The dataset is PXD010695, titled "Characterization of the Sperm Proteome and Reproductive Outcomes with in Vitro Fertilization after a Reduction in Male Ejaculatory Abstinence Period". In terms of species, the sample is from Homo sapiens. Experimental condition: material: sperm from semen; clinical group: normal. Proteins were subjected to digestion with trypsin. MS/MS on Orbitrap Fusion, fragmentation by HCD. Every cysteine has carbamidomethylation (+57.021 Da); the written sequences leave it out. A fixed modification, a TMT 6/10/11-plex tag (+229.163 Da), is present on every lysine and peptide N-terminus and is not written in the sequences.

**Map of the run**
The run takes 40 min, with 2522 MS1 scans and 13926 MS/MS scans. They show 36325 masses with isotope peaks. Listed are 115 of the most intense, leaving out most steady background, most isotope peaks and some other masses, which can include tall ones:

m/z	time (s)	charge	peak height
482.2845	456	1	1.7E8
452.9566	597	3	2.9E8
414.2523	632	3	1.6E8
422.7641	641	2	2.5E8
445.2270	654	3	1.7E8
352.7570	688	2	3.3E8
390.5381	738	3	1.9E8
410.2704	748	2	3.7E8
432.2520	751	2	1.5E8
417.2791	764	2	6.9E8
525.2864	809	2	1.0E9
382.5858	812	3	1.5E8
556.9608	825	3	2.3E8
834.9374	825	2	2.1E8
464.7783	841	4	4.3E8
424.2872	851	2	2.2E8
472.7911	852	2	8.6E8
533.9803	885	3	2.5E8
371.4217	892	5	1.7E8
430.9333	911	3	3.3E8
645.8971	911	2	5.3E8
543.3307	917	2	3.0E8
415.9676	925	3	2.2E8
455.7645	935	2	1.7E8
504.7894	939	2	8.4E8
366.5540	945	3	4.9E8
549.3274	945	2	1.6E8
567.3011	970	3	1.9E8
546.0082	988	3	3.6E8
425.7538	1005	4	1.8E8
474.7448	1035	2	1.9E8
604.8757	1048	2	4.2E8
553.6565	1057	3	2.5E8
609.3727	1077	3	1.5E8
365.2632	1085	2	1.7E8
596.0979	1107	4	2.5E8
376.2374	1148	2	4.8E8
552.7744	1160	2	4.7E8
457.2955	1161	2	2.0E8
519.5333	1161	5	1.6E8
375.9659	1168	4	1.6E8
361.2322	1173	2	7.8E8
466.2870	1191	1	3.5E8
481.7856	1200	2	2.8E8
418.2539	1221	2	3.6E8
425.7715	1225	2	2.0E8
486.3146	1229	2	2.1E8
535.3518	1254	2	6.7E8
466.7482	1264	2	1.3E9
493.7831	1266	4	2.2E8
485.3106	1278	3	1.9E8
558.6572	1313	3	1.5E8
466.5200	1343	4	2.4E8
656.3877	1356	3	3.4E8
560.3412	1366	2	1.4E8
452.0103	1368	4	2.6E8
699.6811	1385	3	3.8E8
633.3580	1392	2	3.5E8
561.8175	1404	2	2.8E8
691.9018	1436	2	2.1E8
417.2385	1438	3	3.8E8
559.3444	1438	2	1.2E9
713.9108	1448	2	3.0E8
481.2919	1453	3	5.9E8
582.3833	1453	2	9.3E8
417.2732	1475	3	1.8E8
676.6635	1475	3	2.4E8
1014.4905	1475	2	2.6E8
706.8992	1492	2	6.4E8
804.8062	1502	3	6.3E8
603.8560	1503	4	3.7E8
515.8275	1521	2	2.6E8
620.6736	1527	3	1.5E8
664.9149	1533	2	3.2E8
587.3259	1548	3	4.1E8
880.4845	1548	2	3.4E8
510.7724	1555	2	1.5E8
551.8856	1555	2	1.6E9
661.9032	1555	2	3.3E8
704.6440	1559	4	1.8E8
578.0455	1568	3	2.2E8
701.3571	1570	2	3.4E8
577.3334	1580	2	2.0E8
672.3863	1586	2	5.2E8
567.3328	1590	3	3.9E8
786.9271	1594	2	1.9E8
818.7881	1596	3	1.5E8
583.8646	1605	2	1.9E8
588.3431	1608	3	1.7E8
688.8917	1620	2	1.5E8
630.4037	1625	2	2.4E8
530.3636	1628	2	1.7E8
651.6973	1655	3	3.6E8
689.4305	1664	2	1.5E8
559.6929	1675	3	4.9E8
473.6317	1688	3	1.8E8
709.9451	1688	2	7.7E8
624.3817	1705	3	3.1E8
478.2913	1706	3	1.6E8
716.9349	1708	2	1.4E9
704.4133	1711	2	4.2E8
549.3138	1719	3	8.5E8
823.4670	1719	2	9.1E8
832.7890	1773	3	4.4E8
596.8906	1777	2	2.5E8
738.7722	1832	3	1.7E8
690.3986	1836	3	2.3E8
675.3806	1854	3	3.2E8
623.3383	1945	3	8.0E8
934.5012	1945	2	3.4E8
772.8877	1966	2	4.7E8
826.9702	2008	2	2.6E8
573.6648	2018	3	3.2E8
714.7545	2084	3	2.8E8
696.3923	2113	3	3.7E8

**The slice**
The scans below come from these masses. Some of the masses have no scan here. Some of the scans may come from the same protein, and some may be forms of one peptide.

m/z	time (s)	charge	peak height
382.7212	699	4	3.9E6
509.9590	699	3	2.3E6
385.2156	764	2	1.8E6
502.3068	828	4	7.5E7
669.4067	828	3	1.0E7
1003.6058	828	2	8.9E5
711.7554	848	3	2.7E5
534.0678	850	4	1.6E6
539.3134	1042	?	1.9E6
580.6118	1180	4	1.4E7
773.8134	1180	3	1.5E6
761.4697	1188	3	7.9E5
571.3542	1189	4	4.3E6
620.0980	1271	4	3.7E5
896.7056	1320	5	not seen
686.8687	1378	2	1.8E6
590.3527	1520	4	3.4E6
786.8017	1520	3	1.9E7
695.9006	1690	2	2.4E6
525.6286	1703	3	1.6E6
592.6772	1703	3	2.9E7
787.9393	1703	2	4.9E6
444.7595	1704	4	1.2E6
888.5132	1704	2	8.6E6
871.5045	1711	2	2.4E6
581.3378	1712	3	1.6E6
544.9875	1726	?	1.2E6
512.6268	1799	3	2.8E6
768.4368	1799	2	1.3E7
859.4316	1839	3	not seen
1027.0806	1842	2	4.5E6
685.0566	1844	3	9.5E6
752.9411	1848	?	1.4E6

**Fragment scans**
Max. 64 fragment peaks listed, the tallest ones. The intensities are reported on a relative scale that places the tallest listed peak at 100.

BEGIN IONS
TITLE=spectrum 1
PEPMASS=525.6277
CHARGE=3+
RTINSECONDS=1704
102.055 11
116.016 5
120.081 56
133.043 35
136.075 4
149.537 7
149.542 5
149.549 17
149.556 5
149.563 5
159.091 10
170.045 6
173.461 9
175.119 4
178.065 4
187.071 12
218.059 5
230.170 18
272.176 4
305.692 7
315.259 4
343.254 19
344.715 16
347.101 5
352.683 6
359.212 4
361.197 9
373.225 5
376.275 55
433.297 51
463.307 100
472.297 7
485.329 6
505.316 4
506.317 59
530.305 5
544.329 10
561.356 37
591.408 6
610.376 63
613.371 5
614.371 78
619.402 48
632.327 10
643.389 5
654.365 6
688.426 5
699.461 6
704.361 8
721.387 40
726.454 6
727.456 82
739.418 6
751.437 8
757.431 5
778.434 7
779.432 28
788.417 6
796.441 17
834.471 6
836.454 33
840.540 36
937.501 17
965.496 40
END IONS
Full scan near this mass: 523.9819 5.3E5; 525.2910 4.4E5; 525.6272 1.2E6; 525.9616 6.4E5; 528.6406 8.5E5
Assignments: {"376.275": "y1 +K", "463.307": "y2 +S", "610.376": "y3 +F", "305.692": "y3²⁺", "739.418": "y4 +E", "796.441": "y5 +G", "343.254": "b1 +L", "506.317": "b2 +Y", "619.402": "b3 +L", "779.432": "b4 +C", "836.454": "b5 +G", "965.496": "b6 +E", "778.434": "y5-H2O", "315.259": "a1", "591.408": "a3", "751.437": "a4", "937.501": "a6", "187.071": "int GE", "218.059": "int CG", "347.101": "int CGE", "102.055": "E immonium", "120.081": "F immonium", "133.043": "C(cam) immonium", "136.075": "Y immonium", "230.170": "whole tag"}
Possible identities:
1. LYLCGEFSK (99%)
Protein: Outer dynein arm-docking complex subunit 4 (ODAD4, Q96NG3)

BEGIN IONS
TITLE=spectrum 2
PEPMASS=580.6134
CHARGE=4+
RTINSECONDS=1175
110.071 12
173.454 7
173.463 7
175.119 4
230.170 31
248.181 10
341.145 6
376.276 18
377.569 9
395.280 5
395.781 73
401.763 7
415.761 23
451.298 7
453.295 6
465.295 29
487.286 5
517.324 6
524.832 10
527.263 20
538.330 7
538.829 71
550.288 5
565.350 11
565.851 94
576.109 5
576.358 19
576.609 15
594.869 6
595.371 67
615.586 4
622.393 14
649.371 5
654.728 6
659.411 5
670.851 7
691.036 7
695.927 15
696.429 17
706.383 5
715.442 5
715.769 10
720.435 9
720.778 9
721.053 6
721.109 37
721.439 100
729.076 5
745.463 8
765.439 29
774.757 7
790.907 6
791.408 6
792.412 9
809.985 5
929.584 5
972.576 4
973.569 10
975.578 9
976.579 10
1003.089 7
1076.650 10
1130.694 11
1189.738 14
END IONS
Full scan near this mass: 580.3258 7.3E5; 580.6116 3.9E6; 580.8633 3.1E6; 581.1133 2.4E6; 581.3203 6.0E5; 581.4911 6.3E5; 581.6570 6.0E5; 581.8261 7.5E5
Assignments: {"376.276": "y1 +K", "395.781": "y3²⁺ +GK", "453.295": "y4²⁺ +D", "517.324": "y5²⁺ +Q", "1130.694": "y6 +P", "565.851": "y6²⁺", "377.569": "y6³⁺", "622.393": "y7²⁺ +I", "695.927": "y8²⁺ +F", "745.463": "y9²⁺ +V", "809.985": "y10²⁺ +E", "659.411": "y11³⁺ +K", "415.761": "b3²⁺ +NKE", "929.584": "b4 +V", "465.295": "b4²⁺", "1076.650": "b5 +F", "538.829": "b5²⁺", "1189.738": "b6 +I", "595.371": "b6²⁺", "765.439": "b9²⁺ +PQD", "972.576": "b11²⁺ +GK", "576.109": "p-H2O⁴⁺", "576.358": "p-NH3⁴⁺", "341.145": "int PQD", "230.170": "whole tag", "576.609": "p-NH3⁴⁺ iso1", "696.429": "y8²⁺ iso1"}
Possible identities:
1. NKEVFIPQDGKK (99%)
Protein: Cysteine--tRNA ligase, cytoplasmic (CARS1, P49589)

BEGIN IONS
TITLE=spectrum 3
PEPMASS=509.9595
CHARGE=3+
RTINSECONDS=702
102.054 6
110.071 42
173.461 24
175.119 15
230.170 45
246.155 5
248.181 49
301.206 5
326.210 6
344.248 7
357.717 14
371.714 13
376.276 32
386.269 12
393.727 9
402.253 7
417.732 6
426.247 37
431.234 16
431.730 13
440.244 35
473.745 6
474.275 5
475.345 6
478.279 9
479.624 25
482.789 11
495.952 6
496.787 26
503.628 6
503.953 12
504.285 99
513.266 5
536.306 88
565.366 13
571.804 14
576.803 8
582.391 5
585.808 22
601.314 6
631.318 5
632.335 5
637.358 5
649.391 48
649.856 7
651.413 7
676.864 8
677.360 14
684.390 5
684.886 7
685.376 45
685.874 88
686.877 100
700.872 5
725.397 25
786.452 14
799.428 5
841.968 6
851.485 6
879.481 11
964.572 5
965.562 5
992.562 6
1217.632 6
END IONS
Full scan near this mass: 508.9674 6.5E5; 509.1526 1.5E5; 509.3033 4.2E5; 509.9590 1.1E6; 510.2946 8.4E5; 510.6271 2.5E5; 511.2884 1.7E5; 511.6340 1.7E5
Assignments: {"376.276": "y1 +K", "536.306": "y2 +C", "649.391": "y3 +L", "786.452": "y4 +H", "393.727": "y4²⁺", "473.745": "y5²⁺ +C", "571.804": "y7²⁺ +PV", "386.269": "b1 +R", "582.391": "b3 +PV", "371.714": "b4²⁺ +C", "879.481": "b5 +H", "440.244": "b5²⁺", "992.562": "b6 +L", "496.787": "b6²⁺", "576.803": "b7²⁺ +C", "565.366": "b3-NH3", "725.397": "b4-NH3", "431.234": "b5-H2O²⁺", "431.730": "b5-NH3²⁺", "851.485": "a5", "964.572": "a6", "503.953": "p-H2O³⁺", "504.285": "p-NH3³⁺", "110.071": "H immonium", "230.170": "whole tag"}
Possible identities:
1. RPVCHLCK (99%)
Protein: E3 ubiquitin-protein ligase TRIM36 (TRIM36, Q9NQ86)

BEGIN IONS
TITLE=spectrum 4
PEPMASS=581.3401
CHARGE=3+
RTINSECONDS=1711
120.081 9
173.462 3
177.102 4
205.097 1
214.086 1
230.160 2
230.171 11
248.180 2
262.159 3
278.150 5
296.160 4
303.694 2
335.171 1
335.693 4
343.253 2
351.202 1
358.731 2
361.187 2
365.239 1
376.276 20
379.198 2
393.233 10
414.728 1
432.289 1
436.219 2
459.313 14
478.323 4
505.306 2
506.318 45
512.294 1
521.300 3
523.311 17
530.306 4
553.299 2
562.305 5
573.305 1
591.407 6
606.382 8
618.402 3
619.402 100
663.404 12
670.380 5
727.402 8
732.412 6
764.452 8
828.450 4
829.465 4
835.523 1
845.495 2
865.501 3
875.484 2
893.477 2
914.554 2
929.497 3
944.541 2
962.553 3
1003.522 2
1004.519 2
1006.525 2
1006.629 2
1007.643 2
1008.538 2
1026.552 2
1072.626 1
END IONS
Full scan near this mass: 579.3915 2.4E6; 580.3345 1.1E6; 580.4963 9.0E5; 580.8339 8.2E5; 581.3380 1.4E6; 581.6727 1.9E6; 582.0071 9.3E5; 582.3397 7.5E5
Assignments: {"376.276": "y1 +K", "523.311": "y2 +M(ox)", "262.159": "y2²⁺", "670.380": "y3 +F", "335.693": "y3²⁺", "727.402": "y4 +G", "828.450": "y5 +T", "414.728": "y5²⁺", "929.497": "y6 +T", "1026.552": "y7 +P", "562.305": "y8²⁺ +P", "393.233": "b1 +Y", "506.318": "b2 +L", "619.402": "b3 +I", "914.554": "b6 +PPT", "1072.626": "b8 +TG", "459.313": "y2-CH4SO", "230.160": "y2-CH4SO²⁺", "606.382": "y3-CH4SO", "303.694": "y3-CH4SO²⁺", "663.404": "y4-CH4SO", "764.452": "y5-CH4SO", "865.501": "y6-CH4SO", "962.553": "y7-CH4SO", "1008.538": "y7-H2O", "530.306": "y8-CH4SO²⁺", "553.299": "y8-H2O²⁺", "365.239": "a1", "478.323": "a2", "591.407": "a3", "177.102": "int GF-CO", "205.097": "int GF", "278.150": "int PPT-H2O", "296.160": "int PPT", "120.081": "F immonium", "230.171": "whole tag"}
Possible identities:
1. YLIPPTTGFM(ox)K (99%)
Protein: Ciliary microtubule associated protein 1A (CIMAP1A, Q96PU9)

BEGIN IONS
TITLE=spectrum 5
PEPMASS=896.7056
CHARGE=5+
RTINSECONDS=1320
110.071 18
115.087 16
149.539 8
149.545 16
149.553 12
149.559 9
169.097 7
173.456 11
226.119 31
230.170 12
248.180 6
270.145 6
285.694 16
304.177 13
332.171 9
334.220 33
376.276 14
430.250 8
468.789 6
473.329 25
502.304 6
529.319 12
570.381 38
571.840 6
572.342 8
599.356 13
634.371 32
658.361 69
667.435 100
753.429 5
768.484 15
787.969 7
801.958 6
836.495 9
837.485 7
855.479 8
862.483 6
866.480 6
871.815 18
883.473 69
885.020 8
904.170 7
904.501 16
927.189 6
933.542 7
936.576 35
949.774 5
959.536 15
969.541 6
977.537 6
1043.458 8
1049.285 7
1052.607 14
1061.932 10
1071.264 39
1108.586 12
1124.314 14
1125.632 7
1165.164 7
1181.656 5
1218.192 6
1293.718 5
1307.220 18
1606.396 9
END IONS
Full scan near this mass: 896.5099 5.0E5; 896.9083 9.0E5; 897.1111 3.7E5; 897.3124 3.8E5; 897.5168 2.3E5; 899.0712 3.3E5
Assignments: none made
Possible identities: not identified
Several fragments fit a peptide of similar m/z: AEVEPQPQPEPTPVREEIKPPPPPLPPHPATPPPK/5 at m/z 896.51, with y1 376.276, b2 430.250, y2 473.329, b3 529.319, y3 570.381, b4 658.361, y4 667.435, y5 768.484, b6 883.473, y7 936.576, b8 1108.586

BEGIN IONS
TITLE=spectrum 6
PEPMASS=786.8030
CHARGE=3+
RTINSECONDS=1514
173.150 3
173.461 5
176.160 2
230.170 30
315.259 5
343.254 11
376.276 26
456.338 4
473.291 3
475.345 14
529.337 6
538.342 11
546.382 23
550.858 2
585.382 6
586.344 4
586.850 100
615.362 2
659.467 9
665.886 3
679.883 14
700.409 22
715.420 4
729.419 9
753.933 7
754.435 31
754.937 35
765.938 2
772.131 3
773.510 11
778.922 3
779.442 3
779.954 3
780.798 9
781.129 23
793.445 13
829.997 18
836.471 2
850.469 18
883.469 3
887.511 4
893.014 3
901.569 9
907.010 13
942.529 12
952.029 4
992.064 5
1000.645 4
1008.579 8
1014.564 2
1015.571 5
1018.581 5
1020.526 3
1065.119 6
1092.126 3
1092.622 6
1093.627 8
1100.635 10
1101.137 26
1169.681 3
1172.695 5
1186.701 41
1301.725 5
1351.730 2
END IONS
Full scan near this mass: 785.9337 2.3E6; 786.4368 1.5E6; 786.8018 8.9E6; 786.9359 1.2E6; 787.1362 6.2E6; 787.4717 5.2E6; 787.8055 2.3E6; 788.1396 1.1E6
Assignments: {"376.276": "y1 +K", "475.345": "y2 +V", "546.382": "y3 +A", "659.467": "y4 +L", "773.510": "y5 +N", "901.569": "y6 +Q", "1000.645": "y7 +V", "1186.701": "y9 +GE", "1301.725": "y10 +N(deam)", "829.997": "y11²⁺ +K", "887.511": "y12²⁺ +D", "952.029": "y13²⁺ +E", "1008.579": "y14²⁺ +L", "343.254": "b1 +L", "456.338": "b2 +L", "585.382": "b3 +E", "700.409": "b4 +D", "529.337": "b5²⁺ +K", "1172.695": "b6 +N(deam)", "586.850": "b6²⁺", "615.362": "b7²⁺ +G", "679.883": "b8²⁺ +E", "729.419": "b9²⁺ +V", "793.445": "b10²⁺ +Q", "850.469": "b11²⁺ +N", "907.010": "b12²⁺ +L", "942.529": "b13²⁺ +A", "992.064": "b14²⁺ +V", "1169.681": "y9-NH3", "315.259": "a1", "780.798": "p-H2O³⁺", "781.129": "p-NH3³⁺", "473.291": "int DK", "715.420": "int LEDK", "230.170": "whole tag"}
Possible identities:
1. LLEDKN(deam)GEVQNLAVK (99%)
Protein: Cullin-associated NEDD8-dissociated protein 1 (CAND1, Q86VP6) (or a close relative)

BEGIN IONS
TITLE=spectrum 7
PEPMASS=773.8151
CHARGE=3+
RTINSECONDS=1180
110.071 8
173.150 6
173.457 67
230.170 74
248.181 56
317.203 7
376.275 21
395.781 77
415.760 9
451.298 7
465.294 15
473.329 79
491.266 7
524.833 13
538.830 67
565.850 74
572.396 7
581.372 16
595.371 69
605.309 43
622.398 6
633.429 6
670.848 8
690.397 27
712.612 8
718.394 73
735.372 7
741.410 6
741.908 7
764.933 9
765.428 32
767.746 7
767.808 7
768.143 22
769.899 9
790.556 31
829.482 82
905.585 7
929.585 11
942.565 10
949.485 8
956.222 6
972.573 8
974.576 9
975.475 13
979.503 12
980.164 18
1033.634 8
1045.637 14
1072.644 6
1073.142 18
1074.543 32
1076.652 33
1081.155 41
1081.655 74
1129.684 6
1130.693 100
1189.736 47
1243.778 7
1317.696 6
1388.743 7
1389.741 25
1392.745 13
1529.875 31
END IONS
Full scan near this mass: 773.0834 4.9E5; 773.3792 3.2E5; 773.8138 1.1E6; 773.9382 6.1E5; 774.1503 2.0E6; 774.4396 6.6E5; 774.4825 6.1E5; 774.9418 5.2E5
Same neutral mass as scan 2, in a different charge state and at about the same time. Shared peaks include scan 2's b6, b6²⁺, b11²⁺, y1, y3²⁺, y6, y6²⁺ and y7²⁺.
Assignments: {"376.275": "y1 +K", "790.556": "y3 +GK", "395.781": "y3²⁺", "905.585": "y4 +D", "1033.634": "y5 +Q", "1130.693": "y6 +P", "565.850": "y6²⁺", "1243.778": "y7 +I", "622.398": "y7²⁺", "415.760": "b3²⁺ +NKE", "929.585": "b4 +V", "465.294": "b4²⁺", "1076.652": "b5 +F", "538.830": "b5²⁺", "1189.736": "b6 +I", "595.371": "b6²⁺", "1529.875": "b9 +PQD", "972.573": "b11²⁺ +GK", "767.808": "p-H2O³⁺", "768.143": "p-NH3³⁺", "230.170": "whole tag"}
Possible identities:
1. NKEVFIPQDGKK (99%)
Protein: Cysteine--tRNA ligase, cytoplasmic (CARS1, P49589)

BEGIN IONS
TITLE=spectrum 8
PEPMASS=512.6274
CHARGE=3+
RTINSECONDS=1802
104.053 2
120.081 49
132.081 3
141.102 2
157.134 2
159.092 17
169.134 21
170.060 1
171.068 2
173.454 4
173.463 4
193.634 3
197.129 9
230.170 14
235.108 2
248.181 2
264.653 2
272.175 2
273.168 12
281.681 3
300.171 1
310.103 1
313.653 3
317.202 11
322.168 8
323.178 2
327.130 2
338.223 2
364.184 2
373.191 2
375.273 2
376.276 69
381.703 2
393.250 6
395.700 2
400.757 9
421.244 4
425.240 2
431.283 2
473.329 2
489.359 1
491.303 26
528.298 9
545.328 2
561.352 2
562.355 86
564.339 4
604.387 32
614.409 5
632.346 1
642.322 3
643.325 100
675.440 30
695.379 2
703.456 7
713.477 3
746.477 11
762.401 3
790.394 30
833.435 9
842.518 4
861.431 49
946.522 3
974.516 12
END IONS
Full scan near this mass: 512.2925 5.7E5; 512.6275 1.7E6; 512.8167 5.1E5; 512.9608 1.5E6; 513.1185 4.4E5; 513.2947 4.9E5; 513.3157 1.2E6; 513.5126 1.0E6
Assignments: {"376.276": "y1 +K", "562.355": "y2 +W", "281.681": "y2²⁺", "675.440": "y3 +L", "338.223": "y3²⁺", "746.477": "y4 +A", "317.202": "b1 +S", "528.298": "b3 +PN", "643.325": "b4 +D", "790.394": "b5 +F", "861.431": "b6 +A", "974.516": "b7 +L", "545.328": "y2-NH3", "273.168": "y2-NH3²⁺", "762.401": "a5", "833.435": "a6", "946.522": "a7", "272.175": "int LW-CO", "300.171": "int LW", "327.130": "int PND", "120.081": "F immonium", "159.092": "W immonium", "230.170": "whole tag"}
Possible identities:
1. SPNDFALWK (99%)
Protein: Cysteine--tRNA ligase, cytoplasmic (CARS1, P49589)

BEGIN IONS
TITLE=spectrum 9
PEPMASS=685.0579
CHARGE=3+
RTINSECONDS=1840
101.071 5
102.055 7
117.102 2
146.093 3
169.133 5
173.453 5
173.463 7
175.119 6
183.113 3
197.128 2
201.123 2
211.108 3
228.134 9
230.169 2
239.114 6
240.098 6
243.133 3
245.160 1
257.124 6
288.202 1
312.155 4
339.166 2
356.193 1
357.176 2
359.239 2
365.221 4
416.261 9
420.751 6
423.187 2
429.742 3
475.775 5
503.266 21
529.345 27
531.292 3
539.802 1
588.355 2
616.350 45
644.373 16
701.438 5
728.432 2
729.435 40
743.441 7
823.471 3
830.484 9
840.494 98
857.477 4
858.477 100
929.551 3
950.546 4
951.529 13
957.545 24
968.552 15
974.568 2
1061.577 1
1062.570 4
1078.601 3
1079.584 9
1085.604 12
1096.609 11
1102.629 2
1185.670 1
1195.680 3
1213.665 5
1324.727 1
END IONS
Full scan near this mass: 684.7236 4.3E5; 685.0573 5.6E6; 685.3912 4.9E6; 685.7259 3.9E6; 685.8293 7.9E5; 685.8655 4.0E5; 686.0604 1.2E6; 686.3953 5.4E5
Assignments: {"175.119": "y1 +R", "288.202": "y2 +L", "359.239": "y3 +A", "416.261": "y4 +G", "529.345": "y5 +L", "644.373": "y6 +D", "743.441": "y7 +V", "840.494": "y8 +P", "420.751": "y8²⁺", "968.552": "y9 +Q", "1096.609": "y10 +Q", "1195.680": "y11 +V", "1324.727": "y12 +E", "503.266": "b3 +TGD", "616.350": "b4 +L", "729.435": "b5 +L", "858.477": "b6 +E", "957.545": "b7 +V", "1085.604": "b8 +Q", "1213.665": "b9 +Q", "823.471": "y8-NH3", "950.546": "y9-H2O", "951.529": "y9-NH3", "475.775": "y9-H2O²⁺", "1078.601": "y10-H2O", "1079.584": "y10-NH3", "539.802": "y10-H2O²⁺", "588.355": "a4", "701.438": "a5", "830.484": "a6", "929.551": "a7", "1185.670": "a9", "169.133": "int PV-CO", "197.128": "int PV", "228.134": "int VQ", "243.133": "int LE", "257.124": "int QQ", "312.155": "int PVD", "339.166": "int EVQ-H2O", "356.193": "int VQQ", "357.176": "int EVQ", "101.071": "Q immonium", "102.055": "E immonium", "230.169": "whole tag"}
Possible identities:
1. TGDLLEVQQPVDLGALR (99%)
Protein: 5-oxoprolinase (OPLAH, O14841)

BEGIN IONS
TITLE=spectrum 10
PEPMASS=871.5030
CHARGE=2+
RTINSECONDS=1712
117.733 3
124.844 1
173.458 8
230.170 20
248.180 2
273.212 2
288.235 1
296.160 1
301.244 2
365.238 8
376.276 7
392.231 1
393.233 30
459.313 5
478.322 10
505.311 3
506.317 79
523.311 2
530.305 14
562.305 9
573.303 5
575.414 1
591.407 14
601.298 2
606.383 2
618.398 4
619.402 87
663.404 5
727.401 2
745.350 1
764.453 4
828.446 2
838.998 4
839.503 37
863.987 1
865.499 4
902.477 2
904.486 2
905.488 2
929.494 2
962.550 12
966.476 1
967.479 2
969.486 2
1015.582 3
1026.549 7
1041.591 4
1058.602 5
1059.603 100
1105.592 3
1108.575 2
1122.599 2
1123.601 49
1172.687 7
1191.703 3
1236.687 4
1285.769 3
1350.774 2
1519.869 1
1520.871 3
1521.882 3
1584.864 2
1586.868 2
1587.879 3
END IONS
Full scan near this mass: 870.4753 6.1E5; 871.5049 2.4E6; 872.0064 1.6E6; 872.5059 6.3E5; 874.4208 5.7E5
Same neutral mass as scan 4, in a different charge state and at about the same time. Recurring here: that scan's b3, y1, y2, y4, y5, y6, y7 and y8²⁺.
Assignments: {"376.276": "y1 +K", "523.311": "y2 +M(ox)", "727.401": "y4 +GF", "828.446": "y5 +T", "929.494": "y6 +T", "1026.549": "y7 +P", "1123.601": "y8 +P", "562.305": "y8²⁺", "1236.687": "y9 +I", "393.233": "b1 +Y", "506.317": "b2 +L", "619.402": "b3 +I", "459.313": "y2-CH4SO", "606.383": "y3-CH4SO", "663.404": "y4-CH4SO", "764.453": "y5-CH4SO", "865.499": "y6-CH4SO", "962.550": "y7-CH4SO", "1059.603": "y8-CH4SO", "1105.592": "y8-H2O", "530.305": "y8-CH4SO²⁺", "1172.687": "y9-CH4SO", "1285.769": "y10-CH4SO", "365.238": "a1", "478.322": "a2", "591.407": "a3", "839.503": "p-CH4SO²⁺", "296.160": "int PPT", "601.298": "int PPTTGF", "230.170": "whole tag"}
Possible identities:
1. YLIPPTTGFM(ox)K (99%)
Protein: Ciliary microtubule associated protein 1A (CIMAP1A, Q96PU9)

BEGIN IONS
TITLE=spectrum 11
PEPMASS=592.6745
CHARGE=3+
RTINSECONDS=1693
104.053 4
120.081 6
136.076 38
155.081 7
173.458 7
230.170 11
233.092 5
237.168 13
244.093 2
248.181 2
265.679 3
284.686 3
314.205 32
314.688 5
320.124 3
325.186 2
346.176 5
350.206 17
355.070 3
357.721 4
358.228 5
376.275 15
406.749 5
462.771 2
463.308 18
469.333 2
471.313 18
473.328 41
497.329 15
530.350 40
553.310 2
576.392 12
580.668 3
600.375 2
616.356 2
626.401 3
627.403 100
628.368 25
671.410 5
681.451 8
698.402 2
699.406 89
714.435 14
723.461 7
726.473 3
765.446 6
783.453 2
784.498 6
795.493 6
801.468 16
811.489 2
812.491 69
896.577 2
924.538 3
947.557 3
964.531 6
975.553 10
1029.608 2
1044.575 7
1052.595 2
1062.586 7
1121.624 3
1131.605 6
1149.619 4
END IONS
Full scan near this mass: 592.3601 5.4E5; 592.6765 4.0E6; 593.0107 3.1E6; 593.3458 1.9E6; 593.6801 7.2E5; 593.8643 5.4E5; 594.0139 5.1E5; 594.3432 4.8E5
Assignments: {"376.275": "y1 +K", "473.328": "y2 +P", "237.168": "y2²⁺", "530.350": "y3 +G", "265.679": "y3²⁺", "627.403": "y4 +P", "314.205": "y4²⁺", "714.435": "y5 +S", "357.721": "y5²⁺", "801.468": "y6 +S", "964.531": "y7 +Y", "497.329": "b3 +GPI", "628.368": "b4 +M", "699.406": "b5 +A", "812.491": "b6 +L", "975.553": "b7 +Y", "1062.586": "b8 +S", "1149.619": "b9 +S", "783.453": "y6-H2O", "1044.575": "b8-H2O", "1131.605": "b9-H2O", "469.333": "a3", "600.375": "a4", "671.410": "a5", "784.498": "a6", "947.557": "a7", "1121.624": "a9", "155.081": "int PG", "104.053": "M immonium", "136.076": "Y immonium", "230.170": "whole tag"}
Possible identities:
1. GPIMALYSSPGPK (99%)
Protein: Ciliary microtubule associated protein 1A (CIMAP1A, Q96PU9)
Probable co-eluting peptide: QIPLNEQFLSK/3 at m/z 592.35, with y2 463.308, b2 471.313, y3 576.392, b4 681.451, y4 723.461, b5 795.493, b6 924.538, b7 1052.595

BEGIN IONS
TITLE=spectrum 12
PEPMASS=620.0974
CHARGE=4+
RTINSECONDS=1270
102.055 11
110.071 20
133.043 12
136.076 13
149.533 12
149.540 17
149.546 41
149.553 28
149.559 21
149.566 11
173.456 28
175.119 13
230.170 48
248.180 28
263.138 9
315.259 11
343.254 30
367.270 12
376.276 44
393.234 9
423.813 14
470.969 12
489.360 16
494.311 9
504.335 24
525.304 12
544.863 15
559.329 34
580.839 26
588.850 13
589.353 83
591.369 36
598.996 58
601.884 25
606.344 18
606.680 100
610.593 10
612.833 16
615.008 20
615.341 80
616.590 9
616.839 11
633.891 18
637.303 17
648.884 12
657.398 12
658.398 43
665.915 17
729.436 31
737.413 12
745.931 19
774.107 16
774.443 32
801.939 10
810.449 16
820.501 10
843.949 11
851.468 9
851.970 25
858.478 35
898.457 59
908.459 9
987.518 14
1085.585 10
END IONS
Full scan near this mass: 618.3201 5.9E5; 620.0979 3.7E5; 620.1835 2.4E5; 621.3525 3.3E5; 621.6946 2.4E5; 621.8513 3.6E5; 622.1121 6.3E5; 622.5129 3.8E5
Assignments: {"376.276": "y1 +K", "367.270": "y2²⁺ +K", "423.813": "y3²⁺ +L", "544.863": "y5²⁺ +NQ", "601.884": "y6²⁺ +N", "665.915": "y7²⁺ +Q", "745.931": "y8²⁺ +C", "810.449": "y9²⁺ +E", "343.254": "b1 +L", "559.329": "b3 +TD", "658.398": "b4 +V", "729.436": "b5 +A", "858.478": "b6 +E", "987.518": "b7 +E", "657.398": "y7-NH3²⁺", "737.413": "y8-NH3²⁺", "801.939": "y9-NH3²⁺", "315.259": "a1", "102.055": "E immonium", "133.043": "C(cam) immonium", "230.170": "whole tag"}
Possible identities:
1. LTDVAEECQNNQLKK (99%)
Protein: 1-phosphatidylinositol 4,5-bisphosphate phosphodiesterase beta-1 (PLCB1, Q9NQ66)

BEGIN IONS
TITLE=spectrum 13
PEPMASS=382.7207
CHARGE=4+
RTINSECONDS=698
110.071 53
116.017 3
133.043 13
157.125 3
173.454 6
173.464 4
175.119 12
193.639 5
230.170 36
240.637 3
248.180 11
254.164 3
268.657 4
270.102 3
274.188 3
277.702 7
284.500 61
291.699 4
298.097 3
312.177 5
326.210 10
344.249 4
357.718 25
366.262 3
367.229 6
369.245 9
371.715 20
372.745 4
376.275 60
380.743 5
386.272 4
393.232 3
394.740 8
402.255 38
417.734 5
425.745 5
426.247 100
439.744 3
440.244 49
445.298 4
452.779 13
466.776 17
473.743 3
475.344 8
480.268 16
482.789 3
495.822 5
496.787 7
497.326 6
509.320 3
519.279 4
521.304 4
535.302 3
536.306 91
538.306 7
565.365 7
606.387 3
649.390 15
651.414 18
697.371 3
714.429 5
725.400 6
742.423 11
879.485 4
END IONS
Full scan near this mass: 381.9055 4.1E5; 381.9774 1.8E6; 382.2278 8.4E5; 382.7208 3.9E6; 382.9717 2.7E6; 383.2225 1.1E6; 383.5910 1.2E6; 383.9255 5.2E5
Same neutral mass as scan 3, at another charge and at about the same time. The peaks in common include scan 3's b4²⁺, b5, b5²⁺, b6²⁺, y1, y2, y3 and y5²⁺.
Assignments: {"376.275": "y1 +K", "536.306": "y2 +C", "268.657": "y2²⁺", "649.390": "y3 +L", "473.743": "y5²⁺ +CH", "386.272": "b1 +R", "193.639": "b1²⁺", "291.699": "b3²⁺ +PV", "742.423": "b4 +C", "371.715": "b4²⁺", "879.485": "b5 +H", "440.244": "b5²⁺", "496.787": "b6²⁺ +L", "519.279": "y2-NH3", "565.365": "b3-NH3", "725.400": "b4-NH3", "714.429": "a4", "110.071": "H immonium", "133.043": "C(cam) immonium", "230.170": "whole tag"}
Possible identities:
1. RPVCHLCK (99%)
Protein: E3 ubiquitin-protein ligase TRIM36 (TRIM36, Q9NQ86)

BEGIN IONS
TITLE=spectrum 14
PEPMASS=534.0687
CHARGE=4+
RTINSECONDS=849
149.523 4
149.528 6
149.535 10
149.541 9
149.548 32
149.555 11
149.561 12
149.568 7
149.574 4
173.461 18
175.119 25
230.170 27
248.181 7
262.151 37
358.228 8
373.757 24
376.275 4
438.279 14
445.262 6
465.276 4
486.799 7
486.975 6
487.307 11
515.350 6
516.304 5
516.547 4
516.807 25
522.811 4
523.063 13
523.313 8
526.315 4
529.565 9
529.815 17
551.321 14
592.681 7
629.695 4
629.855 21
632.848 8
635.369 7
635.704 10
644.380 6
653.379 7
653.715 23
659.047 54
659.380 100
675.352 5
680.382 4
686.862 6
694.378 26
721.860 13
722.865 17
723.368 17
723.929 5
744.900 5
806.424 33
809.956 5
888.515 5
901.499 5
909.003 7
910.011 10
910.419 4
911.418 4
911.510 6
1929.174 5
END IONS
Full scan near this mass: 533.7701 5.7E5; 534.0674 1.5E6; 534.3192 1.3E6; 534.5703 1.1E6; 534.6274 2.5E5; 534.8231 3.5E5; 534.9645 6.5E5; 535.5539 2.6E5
Assignments: {"175.119": "y1 +R", "373.757": "y4²⁺ +TLK", "438.279": "y5²⁺ +E", "551.321": "y7²⁺ +PE", "486.975": "y8³⁺ +K", "888.515": "y11²⁺ +STE", "592.681": "y11³⁺", "358.228": "b1 +Q", "445.262": "b2 +S", "675.352": "b4 +TE", "516.807": "b5²⁺ +K", "629.855": "b7²⁺ +PE", "694.378": "b8²⁺ +E", "744.900": "b9²⁺ +T", "653.715": "b11³⁺ +LK", "515.350": "y2-NH3", "529.565": "p-H2O⁴⁺", "529.815": "p-NH3⁴⁺", "230.170": "whole tag"}
Possible identities:
1. QSTEKPEETLKR (99%)
Protein: A-kinase anchor protein 12 (AKAP12, Q02952)

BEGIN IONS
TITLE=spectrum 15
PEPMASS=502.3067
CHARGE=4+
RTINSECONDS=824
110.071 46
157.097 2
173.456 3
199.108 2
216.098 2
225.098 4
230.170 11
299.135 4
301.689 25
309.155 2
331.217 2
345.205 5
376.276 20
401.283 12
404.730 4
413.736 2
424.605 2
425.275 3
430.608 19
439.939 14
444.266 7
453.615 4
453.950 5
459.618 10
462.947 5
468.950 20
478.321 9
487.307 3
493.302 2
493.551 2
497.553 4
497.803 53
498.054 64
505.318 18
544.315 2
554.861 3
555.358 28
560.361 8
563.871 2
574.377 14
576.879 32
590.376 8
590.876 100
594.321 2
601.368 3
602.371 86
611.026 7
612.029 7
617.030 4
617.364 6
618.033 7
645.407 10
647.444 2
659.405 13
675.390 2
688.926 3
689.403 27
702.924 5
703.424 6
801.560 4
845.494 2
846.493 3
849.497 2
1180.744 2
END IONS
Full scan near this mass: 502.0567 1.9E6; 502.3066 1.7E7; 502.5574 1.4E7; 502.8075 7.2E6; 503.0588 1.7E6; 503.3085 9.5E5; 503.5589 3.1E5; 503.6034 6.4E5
Assignments: {"376.276": "y1 +K", "505.318": "y2 +E", "602.371": "y3 +P", "301.689": "y3²⁺", "689.403": "y4 +S", "345.205": "y4²⁺", "413.736": "y5²⁺ +H", "331.217": "b1 +T", "801.560": "b3 +LK", "401.283": "b3²⁺", "478.321": "b5²⁺ +PG", "555.358": "b7²⁺ +PG", "1180.744": "b8 +A", "590.876": "b8²⁺", "659.405": "b9²⁺ +H", "439.939": "b9³⁺", "702.924": "b10²⁺ +S", "468.950": "b10³⁺", "544.315": "b12³⁺ +PE", "487.307": "y2-H2O", "404.730": "y5-H2O²⁺", "594.321": "y10-H2O²⁺", "497.803": "p-H2O⁴⁺", "498.054": "p-NH3⁴⁺", "225.098": "int HS", "309.155": "int PGPG", "110.071": "H immonium", "230.170": "whole tag", "703.424": "b10²⁺ iso1"}
Possible identities:
1. TLKPGPGAHSPEK (99%)
Protein: Ciliary microtubule associated protein 1A (CIMAP1A, Q96PU9)

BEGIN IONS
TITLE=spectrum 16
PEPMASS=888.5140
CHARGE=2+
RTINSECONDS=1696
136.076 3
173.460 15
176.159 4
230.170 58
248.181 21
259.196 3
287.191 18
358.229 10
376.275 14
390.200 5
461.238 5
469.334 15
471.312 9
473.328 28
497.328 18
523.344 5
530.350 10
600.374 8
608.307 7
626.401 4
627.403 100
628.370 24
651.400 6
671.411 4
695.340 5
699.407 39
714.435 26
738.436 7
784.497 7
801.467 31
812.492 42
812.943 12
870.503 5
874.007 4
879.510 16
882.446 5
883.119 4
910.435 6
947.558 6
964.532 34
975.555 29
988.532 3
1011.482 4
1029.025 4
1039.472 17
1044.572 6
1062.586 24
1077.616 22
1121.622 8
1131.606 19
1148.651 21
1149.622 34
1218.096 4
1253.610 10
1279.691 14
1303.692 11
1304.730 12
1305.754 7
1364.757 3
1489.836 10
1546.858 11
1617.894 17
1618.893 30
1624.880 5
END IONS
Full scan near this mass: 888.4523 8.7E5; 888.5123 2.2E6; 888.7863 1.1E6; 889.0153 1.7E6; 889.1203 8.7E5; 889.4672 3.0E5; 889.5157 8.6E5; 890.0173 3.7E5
Same neutral mass as scan 11, in a different charge state and at about the same time. The peaks in common include that scan's b9, y1, y2, y3, y4, y5, y6 and y7.
Assignments: {"376.275": "y1 +K", "473.328": "y2 +P", "530.350": "y3 +G", "627.403": "y4 +P", "714.435": "y5 +S", "801.467": "y6 +S", "964.532": "y7 +Y", "1077.616": "y8 +L", "1148.651": "y9 +A", "1279.691": "y10 +M", "1489.836": "y12 +PI", "287.191": "b1 +G", "497.328": "b3 +PI", "628.370": "b4 +M", "699.407": "b5 +A", "812.492": "b6 +L", "975.555": "b7 +Y", "1062.586": "b8 +S", "1149.622": "b9 +S", "1303.692": "b11 +PG", "1044.572": "b8-H2O", "1131.606": "b9-H2O", "259.196": "a1", "469.334": "a3", "600.374": "a4", "671.411": "a5", "784.497": "a6", "947.558": "a7", "1121.622": "a9", "879.510": "p-H2O²⁺", "136.076": "Y immonium", "230.170": "whole tag"}
Possible identities:
1. GPIMALYSSPGPK (99%)
Protein: Ciliary microtubule associated protein 1A (CIMAP1A, Q96PU9)

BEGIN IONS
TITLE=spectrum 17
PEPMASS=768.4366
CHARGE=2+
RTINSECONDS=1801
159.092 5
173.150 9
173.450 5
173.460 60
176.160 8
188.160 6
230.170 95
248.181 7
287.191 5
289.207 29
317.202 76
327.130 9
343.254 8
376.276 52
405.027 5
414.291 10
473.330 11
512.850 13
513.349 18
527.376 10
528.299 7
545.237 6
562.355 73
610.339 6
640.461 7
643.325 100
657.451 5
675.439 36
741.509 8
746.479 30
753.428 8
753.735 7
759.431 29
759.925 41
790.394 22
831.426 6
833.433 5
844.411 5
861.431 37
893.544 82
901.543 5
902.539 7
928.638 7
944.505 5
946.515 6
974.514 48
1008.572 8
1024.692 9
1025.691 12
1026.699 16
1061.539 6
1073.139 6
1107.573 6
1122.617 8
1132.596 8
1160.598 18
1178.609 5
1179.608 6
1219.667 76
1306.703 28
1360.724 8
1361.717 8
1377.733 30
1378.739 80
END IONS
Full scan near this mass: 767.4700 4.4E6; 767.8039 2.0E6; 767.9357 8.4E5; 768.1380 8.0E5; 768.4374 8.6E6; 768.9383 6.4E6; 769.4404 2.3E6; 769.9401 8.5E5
Same neutral mass as scan 8, at another charge and at about the same time. The peaks in common include scan 8's b4, b5, b6, b7, y1, y2, y3 and y4.
Assignments: {"376.276": "y1 +K", "562.355": "y2 +W", "675.439": "y3 +L", "746.479": "y4 +A", "893.544": "y5 +F", "1008.572": "y6 +D", "1122.617": "y7 +N", "1219.667": "y8 +P", "610.339": "y8²⁺", "317.202": "b1 +S", "528.299": "b3 +PN", "643.325": "b4 +D", "790.394": "b5 +F", "861.431": "b6 +A", "974.514": "b7 +L", "1160.598": "b8 +W", "844.411": "b6-NH3", "289.207": "a1", "833.433": "a6", "946.515": "a7", "1132.596": "a8", "759.431": "p-H2O²⁺", "759.925": "p-NH3²⁺", "327.130": "int PND", "545.237": "int PNDFA", "159.092": "W immonium", "230.170": "whole tag"}
Possible identities:
1. SPNDFALWK (99%)
Protein: Cysteine--tRNA ligase, cytoplasmic (CARS1, P49589)

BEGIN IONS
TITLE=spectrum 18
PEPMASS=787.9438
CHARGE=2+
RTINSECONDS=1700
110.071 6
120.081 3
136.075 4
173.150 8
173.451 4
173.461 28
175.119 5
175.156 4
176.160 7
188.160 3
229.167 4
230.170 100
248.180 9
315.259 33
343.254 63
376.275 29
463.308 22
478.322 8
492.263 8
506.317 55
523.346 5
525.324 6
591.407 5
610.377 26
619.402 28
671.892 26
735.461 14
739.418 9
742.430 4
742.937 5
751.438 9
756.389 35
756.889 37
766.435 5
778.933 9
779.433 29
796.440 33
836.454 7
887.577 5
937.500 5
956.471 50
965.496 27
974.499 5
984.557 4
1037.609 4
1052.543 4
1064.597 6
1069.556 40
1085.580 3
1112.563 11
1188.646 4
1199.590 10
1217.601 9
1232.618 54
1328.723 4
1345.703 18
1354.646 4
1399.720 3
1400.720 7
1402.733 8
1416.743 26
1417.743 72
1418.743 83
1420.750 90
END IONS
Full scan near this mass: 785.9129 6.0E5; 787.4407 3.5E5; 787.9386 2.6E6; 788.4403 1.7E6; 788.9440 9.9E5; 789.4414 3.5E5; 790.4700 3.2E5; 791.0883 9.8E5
The same neutral mass as scan 1, at another charge and at about the same time. The peaks in common include that scan's b4, b5, b6, y1, y2, y3, y4 and y5.
Assignments: {"376.275": "y1 +K", "463.308": "y2 +S", "610.377": "y3 +F", "739.418": "y4 +E", "796.440": "y5 +G", "956.471": "y6 +C", "1069.556": "y7 +L", "1232.618": "y8 +Y", "343.254": "b1 +L", "506.317": "b2 +Y", "619.402": "b3 +L", "779.433": "b4 +C", "836.454": "b5 +G", "965.496": "b6 +E", "1112.563": "b7 +F", "1199.590": "b8 +S", "315.259": "a1", "478.322": "a2", "591.407": "a3", "751.438": "a4", "937.500": "a6", "778.933": "p-H2O²⁺", "120.081": "F immonium", "136.075": "Y immonium", "230.170": "whole tag"}
Possible identities:
1. LYLCGEFSK (90%)
Protein: Outer dynein arm-docking complex subunit 4 (ODAD4, Q96NG3)

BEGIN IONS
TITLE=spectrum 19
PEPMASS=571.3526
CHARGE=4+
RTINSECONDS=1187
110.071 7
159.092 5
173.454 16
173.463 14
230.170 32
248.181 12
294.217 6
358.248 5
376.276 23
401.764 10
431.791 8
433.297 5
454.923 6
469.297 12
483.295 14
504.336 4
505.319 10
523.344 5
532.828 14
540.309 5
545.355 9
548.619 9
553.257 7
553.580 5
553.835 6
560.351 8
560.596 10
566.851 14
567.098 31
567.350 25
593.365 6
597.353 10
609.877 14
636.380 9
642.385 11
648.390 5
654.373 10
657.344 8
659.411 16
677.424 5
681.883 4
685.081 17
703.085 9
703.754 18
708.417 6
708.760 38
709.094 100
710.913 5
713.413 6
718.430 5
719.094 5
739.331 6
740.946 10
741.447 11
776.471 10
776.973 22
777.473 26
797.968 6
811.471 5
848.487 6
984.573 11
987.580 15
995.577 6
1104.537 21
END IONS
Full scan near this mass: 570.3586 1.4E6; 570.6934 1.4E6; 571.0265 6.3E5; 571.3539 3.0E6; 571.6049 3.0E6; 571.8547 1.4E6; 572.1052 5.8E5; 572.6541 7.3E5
Assignments: {"376.276": "y1 +K", "505.319": "y2 +E", "431.791": "y3²⁺ +K", "545.355": "y5²⁺ +NL", "609.877": "y6²⁺ +E", "659.411": "y7²⁺ +V", "740.946": "y8²⁺ +Y", "797.968": "y9²⁺ +N", "848.487": "y10²⁺ +T", "294.217": "b1²⁺ +K", "401.764": "b3²⁺ +TN", "483.295": "b4²⁺ +Y", "532.828": "b5²⁺ +V", "597.353": "b6²⁺ +E", "654.373": "b7²⁺ +N", "710.913": "b8²⁺ +L", "593.365": "b9³⁺ +K", "636.380": "b10³⁺ +E", "566.851": "p-H2O⁴⁺", "567.098": "p-NH3⁴⁺", "230.170": "whole tag", "567.350": "p-NH3⁴⁺ iso1", "741.447": "y8²⁺ iso1"}
Possible identities:
1. KTNYVENLKEK (99%)
Protein: Outer dynein arm-docking complex subunit 4 (ODAD4, Q96NG3)

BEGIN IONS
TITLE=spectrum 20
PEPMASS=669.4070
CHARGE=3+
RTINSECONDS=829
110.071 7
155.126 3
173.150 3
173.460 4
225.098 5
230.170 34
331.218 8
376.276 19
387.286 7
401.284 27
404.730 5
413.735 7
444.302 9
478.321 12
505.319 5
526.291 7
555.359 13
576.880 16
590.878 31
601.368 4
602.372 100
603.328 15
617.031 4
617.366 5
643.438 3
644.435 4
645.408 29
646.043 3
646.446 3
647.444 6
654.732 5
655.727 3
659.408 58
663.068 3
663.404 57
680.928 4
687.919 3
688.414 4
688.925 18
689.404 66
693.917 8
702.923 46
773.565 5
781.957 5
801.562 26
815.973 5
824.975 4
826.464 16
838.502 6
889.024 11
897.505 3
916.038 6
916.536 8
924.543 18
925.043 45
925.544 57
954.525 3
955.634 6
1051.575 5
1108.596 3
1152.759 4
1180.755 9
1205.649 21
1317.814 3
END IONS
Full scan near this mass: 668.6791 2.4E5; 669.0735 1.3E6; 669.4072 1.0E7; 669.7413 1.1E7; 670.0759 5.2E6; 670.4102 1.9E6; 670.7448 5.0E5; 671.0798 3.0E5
The same neutral mass as scan 15, at another charge and at about the same time. Shared peaks include that scan's b8²⁺, b9²⁺, b10²⁺, y1, y2, y3, y4 and y5²⁺.
Assignments: {"376.276": "y1 +K", "505.319": "y2 +E", "602.372": "y3 +P", "689.404": "y4 +S", "826.464": "y5 +H", "413.735": "y5²⁺", "897.505": "y6 +A", "954.525": "y7 +G", "1051.575": "y8 +P", "526.291": "y8²⁺", "1108.596": "y9 +G", "1205.649": "y10 +P", "603.328": "y10²⁺", "781.957": "y11²⁺ +K", "838.502": "y12²⁺ +L", "331.218": "b1 +T", "444.302": "b2 +L", "801.562": "b3 +K", "401.284": "b3²⁺", "955.634": "b5 +PG", "478.321": "b5²⁺", "555.359": "b7²⁺ +PG", "1180.755": "b8 +A", "590.878": "b8²⁺", "1317.814": "b9 +H", "659.408": "b9²⁺", "702.923": "b10²⁺ +S", "815.973": "b12²⁺ +PE", "404.730": "y5-H2O²⁺", "693.917": "b10-H2O²⁺", "773.565": "a3", "1152.759": "a8", "663.404": "p-H2O³⁺", "225.098": "int HS", "110.071": "H immonium", "230.170": "whole tag"}
Possible identities:
1. TLKPGPGAHSPEK (99%)
Protein: Ciliary microtubule associated protein 1A (CIMAP1A, Q96PU9)

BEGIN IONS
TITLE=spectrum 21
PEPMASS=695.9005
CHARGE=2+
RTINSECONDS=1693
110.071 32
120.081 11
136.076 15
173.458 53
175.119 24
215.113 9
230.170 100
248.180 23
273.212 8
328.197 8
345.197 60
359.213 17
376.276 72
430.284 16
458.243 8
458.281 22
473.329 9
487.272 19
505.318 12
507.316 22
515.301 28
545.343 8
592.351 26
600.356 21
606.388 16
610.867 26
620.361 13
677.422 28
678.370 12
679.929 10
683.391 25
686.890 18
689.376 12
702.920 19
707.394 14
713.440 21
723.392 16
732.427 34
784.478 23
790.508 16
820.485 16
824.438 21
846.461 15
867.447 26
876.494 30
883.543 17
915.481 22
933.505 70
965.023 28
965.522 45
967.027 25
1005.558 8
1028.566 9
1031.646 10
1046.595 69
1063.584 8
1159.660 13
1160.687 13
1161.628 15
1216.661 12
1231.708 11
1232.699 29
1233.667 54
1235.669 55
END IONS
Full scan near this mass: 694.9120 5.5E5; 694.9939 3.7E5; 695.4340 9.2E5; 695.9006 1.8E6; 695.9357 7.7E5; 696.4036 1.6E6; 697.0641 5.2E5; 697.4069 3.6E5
Assignments: {"175.119": "y1 +R", "545.343": "y5", "876.494": "y8 +PAY", "1046.595": "y10 +LG", "345.197": "b1 +D", "458.281": "b2 +L", "515.301": "b3 +G", "683.391": "b5 +PA", "846.461": "b6 +Y", "933.505": "b7 +S", "1159.660": "b9 +IL", "1216.661": "b10 +G", "215.113": "y2-NH3", "328.197": "y3-NH3", "915.481": "b7-H2O", "1028.566": "b8-H2O", "430.284": "a2", "686.890": "p-H2O²⁺", "136.076": "Y immonium", "230.170": "whole tag"}
Possible identities:
1. DLGPAYSILGR (99%)
Protein: Ciliary microtubule associated protein 1A (CIMAP1A, Q96PU9)
Probable co-eluting peptide: EQLLAVMK/2 at m/z 695.43, with y1 376.276, b2 487.272, y2 507.316, b3 600.356, y3 606.388, y4 677.422, b4 713.440, b5 784.478, y5 790.508, b6 883.543, y7 1031.646

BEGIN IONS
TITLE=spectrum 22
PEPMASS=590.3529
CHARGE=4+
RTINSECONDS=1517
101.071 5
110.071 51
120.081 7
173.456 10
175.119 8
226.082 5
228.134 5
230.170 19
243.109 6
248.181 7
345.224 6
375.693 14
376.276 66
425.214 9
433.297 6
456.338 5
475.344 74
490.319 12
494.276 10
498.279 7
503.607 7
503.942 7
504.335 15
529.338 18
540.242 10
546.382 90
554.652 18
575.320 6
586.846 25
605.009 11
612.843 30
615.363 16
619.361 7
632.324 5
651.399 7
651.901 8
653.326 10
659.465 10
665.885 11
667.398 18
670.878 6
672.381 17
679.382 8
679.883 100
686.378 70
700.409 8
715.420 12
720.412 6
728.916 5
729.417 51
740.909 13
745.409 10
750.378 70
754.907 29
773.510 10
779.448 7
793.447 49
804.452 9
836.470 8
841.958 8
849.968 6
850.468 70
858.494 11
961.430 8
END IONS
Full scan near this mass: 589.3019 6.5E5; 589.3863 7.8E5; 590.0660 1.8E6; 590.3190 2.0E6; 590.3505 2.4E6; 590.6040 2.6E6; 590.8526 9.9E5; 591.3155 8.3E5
The same neutral mass as scan 6, at another charge and at about the same time. Shared peaks include that scan's b9²⁺, b10²⁺, b11²⁺, y1, y2, y3, y4 and y5.
Assignments: {"376.276": "y1 +K", "475.344": "y2 +V", "546.382": "y3 +A", "659.465": "y4 +L", "773.510": "y5 +N", "456.338": "b2 +LL", "700.409": "b4 +ED", "529.338": "b5²⁺ +K", "586.846": "b6²⁺ +N(deam)", "615.363": "b7²⁺ +G", "679.883": "b8²⁺ +E", "729.417": "b9²⁺ +V", "793.447": "b10²⁺ +Q", "850.468": "b11²⁺ +N", "670.878": "b8-H2O²⁺", "720.412": "b9-H2O²⁺", "841.958": "b11-NH3²⁺", "228.134": "int VQ", "243.109": "int QN", "715.420": "int LEDK", "101.071": "Q immonium", "230.170": "whole tag"}
Possible identities:
1. LLEDKN(deam)GEVQNLAVK (99%)
Protein: Cullin-associated NEDD8-dissociated protein 1 (CAND1, Q86VP6) (or a close relative)

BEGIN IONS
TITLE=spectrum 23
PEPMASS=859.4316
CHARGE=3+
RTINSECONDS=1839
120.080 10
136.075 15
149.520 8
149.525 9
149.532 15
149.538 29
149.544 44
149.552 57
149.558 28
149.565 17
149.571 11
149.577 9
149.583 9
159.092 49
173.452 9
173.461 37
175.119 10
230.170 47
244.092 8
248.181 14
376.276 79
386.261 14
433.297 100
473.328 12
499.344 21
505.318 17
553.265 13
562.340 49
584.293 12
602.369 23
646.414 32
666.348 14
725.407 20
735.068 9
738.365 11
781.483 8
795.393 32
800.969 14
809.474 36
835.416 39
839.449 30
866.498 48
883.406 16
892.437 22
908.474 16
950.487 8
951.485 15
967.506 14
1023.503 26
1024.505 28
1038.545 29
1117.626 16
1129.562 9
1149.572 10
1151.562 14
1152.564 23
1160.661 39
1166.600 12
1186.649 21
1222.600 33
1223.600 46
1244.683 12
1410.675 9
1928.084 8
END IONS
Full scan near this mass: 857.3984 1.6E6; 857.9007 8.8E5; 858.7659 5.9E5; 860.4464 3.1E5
Assignments: {"376.276": "y1 +K", "505.318": "y2 +E", "562.340": "y3 +G", "725.407": "y4 +Y", "839.449": "y5 +N", "967.506": "y6 +Q", "1038.545": "y7 +A", "1166.600": "y8 +Q", "553.265": "b2 +CY", "666.348": "b3 +L", "795.393": "b4 +E", "908.474": "b5 +L", "1023.503": "b6 +D", "1151.562": "b7 +Q", "1222.600": "b8 +A", "950.487": "y6-NH3", "1149.572": "y8-NH3", "136.075": "Y immonium", "159.092": "W immonium", "230.170": "whole tag", "951.485": "y6-NH3 iso1", "1024.505": "b6 iso1", "1152.564": "b7 iso1", "1223.600": "b8 iso1"}
Possible identities:
1. CYLELDQAWQAQNYGEK with an M+2 precursor (99%)
Protein: Outer dynein arm-docking complex subunit 4 (ODAD4, Q96NG3)

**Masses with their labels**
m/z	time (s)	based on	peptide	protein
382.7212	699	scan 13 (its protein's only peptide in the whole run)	RPVCHLCK	TRIM36 (rests on one peptide)
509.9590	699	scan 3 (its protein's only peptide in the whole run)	RPVCHLCK	TRIM36 (rests on one peptide)
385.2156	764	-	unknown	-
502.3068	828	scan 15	TLKPGPGAHSPEK	CIMAP1A
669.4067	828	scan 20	TLKPGPGAHSPEK	CIMAP1A
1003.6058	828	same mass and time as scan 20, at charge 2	TLKPGPGAHSPEK	CIMAP1A
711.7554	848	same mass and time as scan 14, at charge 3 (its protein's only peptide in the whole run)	QSTEKPEETLKR	AKAP12 (rests on one peptide)
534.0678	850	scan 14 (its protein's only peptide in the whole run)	QSTEKPEETLKR	AKAP12 (rests on one peptide)
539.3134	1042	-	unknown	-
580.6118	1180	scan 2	NKEVFIPQDGKK	CARS1
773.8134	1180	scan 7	NKEVFIPQDGKK	CARS1
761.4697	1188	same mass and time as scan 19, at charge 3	KTNYVENLKEK	ODAD4
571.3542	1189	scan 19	KTNYVENLKEK	ODAD4
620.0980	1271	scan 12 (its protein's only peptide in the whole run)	LTDVAEECQNNQLKK	PLCB1 (rests on one peptide)
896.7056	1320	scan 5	unknown	-
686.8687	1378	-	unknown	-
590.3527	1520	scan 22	LLEDKN(deam)GEVQNLAVK	CAND1 (or a close relative)
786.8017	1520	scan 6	LLEDKN(deam)GEVQNLAVK	CAND1 (or a close relative)
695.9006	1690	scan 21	DLGPAYSILGR	CIMAP1A
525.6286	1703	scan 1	LYLCGEFSK	ODAD4
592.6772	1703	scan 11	GPIMALYSSPGPK	CIMAP1A
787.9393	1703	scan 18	LYLCGEFSK	ODAD4
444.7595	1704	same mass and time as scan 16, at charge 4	GPIMALYSSPGPK	CIMAP1A
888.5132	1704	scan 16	GPIMALYSSPGPK	CIMAP1A
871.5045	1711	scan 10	YLIPPTTGFM(ox)K	CIMAP1A
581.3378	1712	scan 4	YLIPPTTGFM(ox)K	CIMAP1A
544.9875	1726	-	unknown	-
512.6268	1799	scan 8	SPNDFALWK	CARS1
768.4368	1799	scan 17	SPNDFALWK	CARS1
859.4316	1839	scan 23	CYLELDQAWQAQNYGEK with an M+2 precursor	ODAD4
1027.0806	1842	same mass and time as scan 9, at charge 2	TGDLLEVQQPVDLGALR	OPLAH
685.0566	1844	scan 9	TGDLLEVQQPVDLGALR	OPLAH
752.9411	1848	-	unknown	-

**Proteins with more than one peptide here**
- Scans 1, 18, 19 and 23: 3 peptides of Outer dynein arm-docking complex subunit 4 (ODAD4, Q96NG3). These scans cover residues 23-31, 406-422 and 496-506 of its 672 residues.
- Scans 2, 7, 8 and 17: 2 peptides of Cysteine--tRNA ligase, cytoplasmic (CARS1, P49589). These scans cover residues 38-49 and 316-324 of its 748 residues.
- Scans 4, 10, 11, 15, 16, 20 and 21: 4 peptides of Ciliary microtubule associated protein 1A (CIMAP1A, Q96PU9). These scans cover residues 17-40, 82-92 and 213-225 of its 254 residues.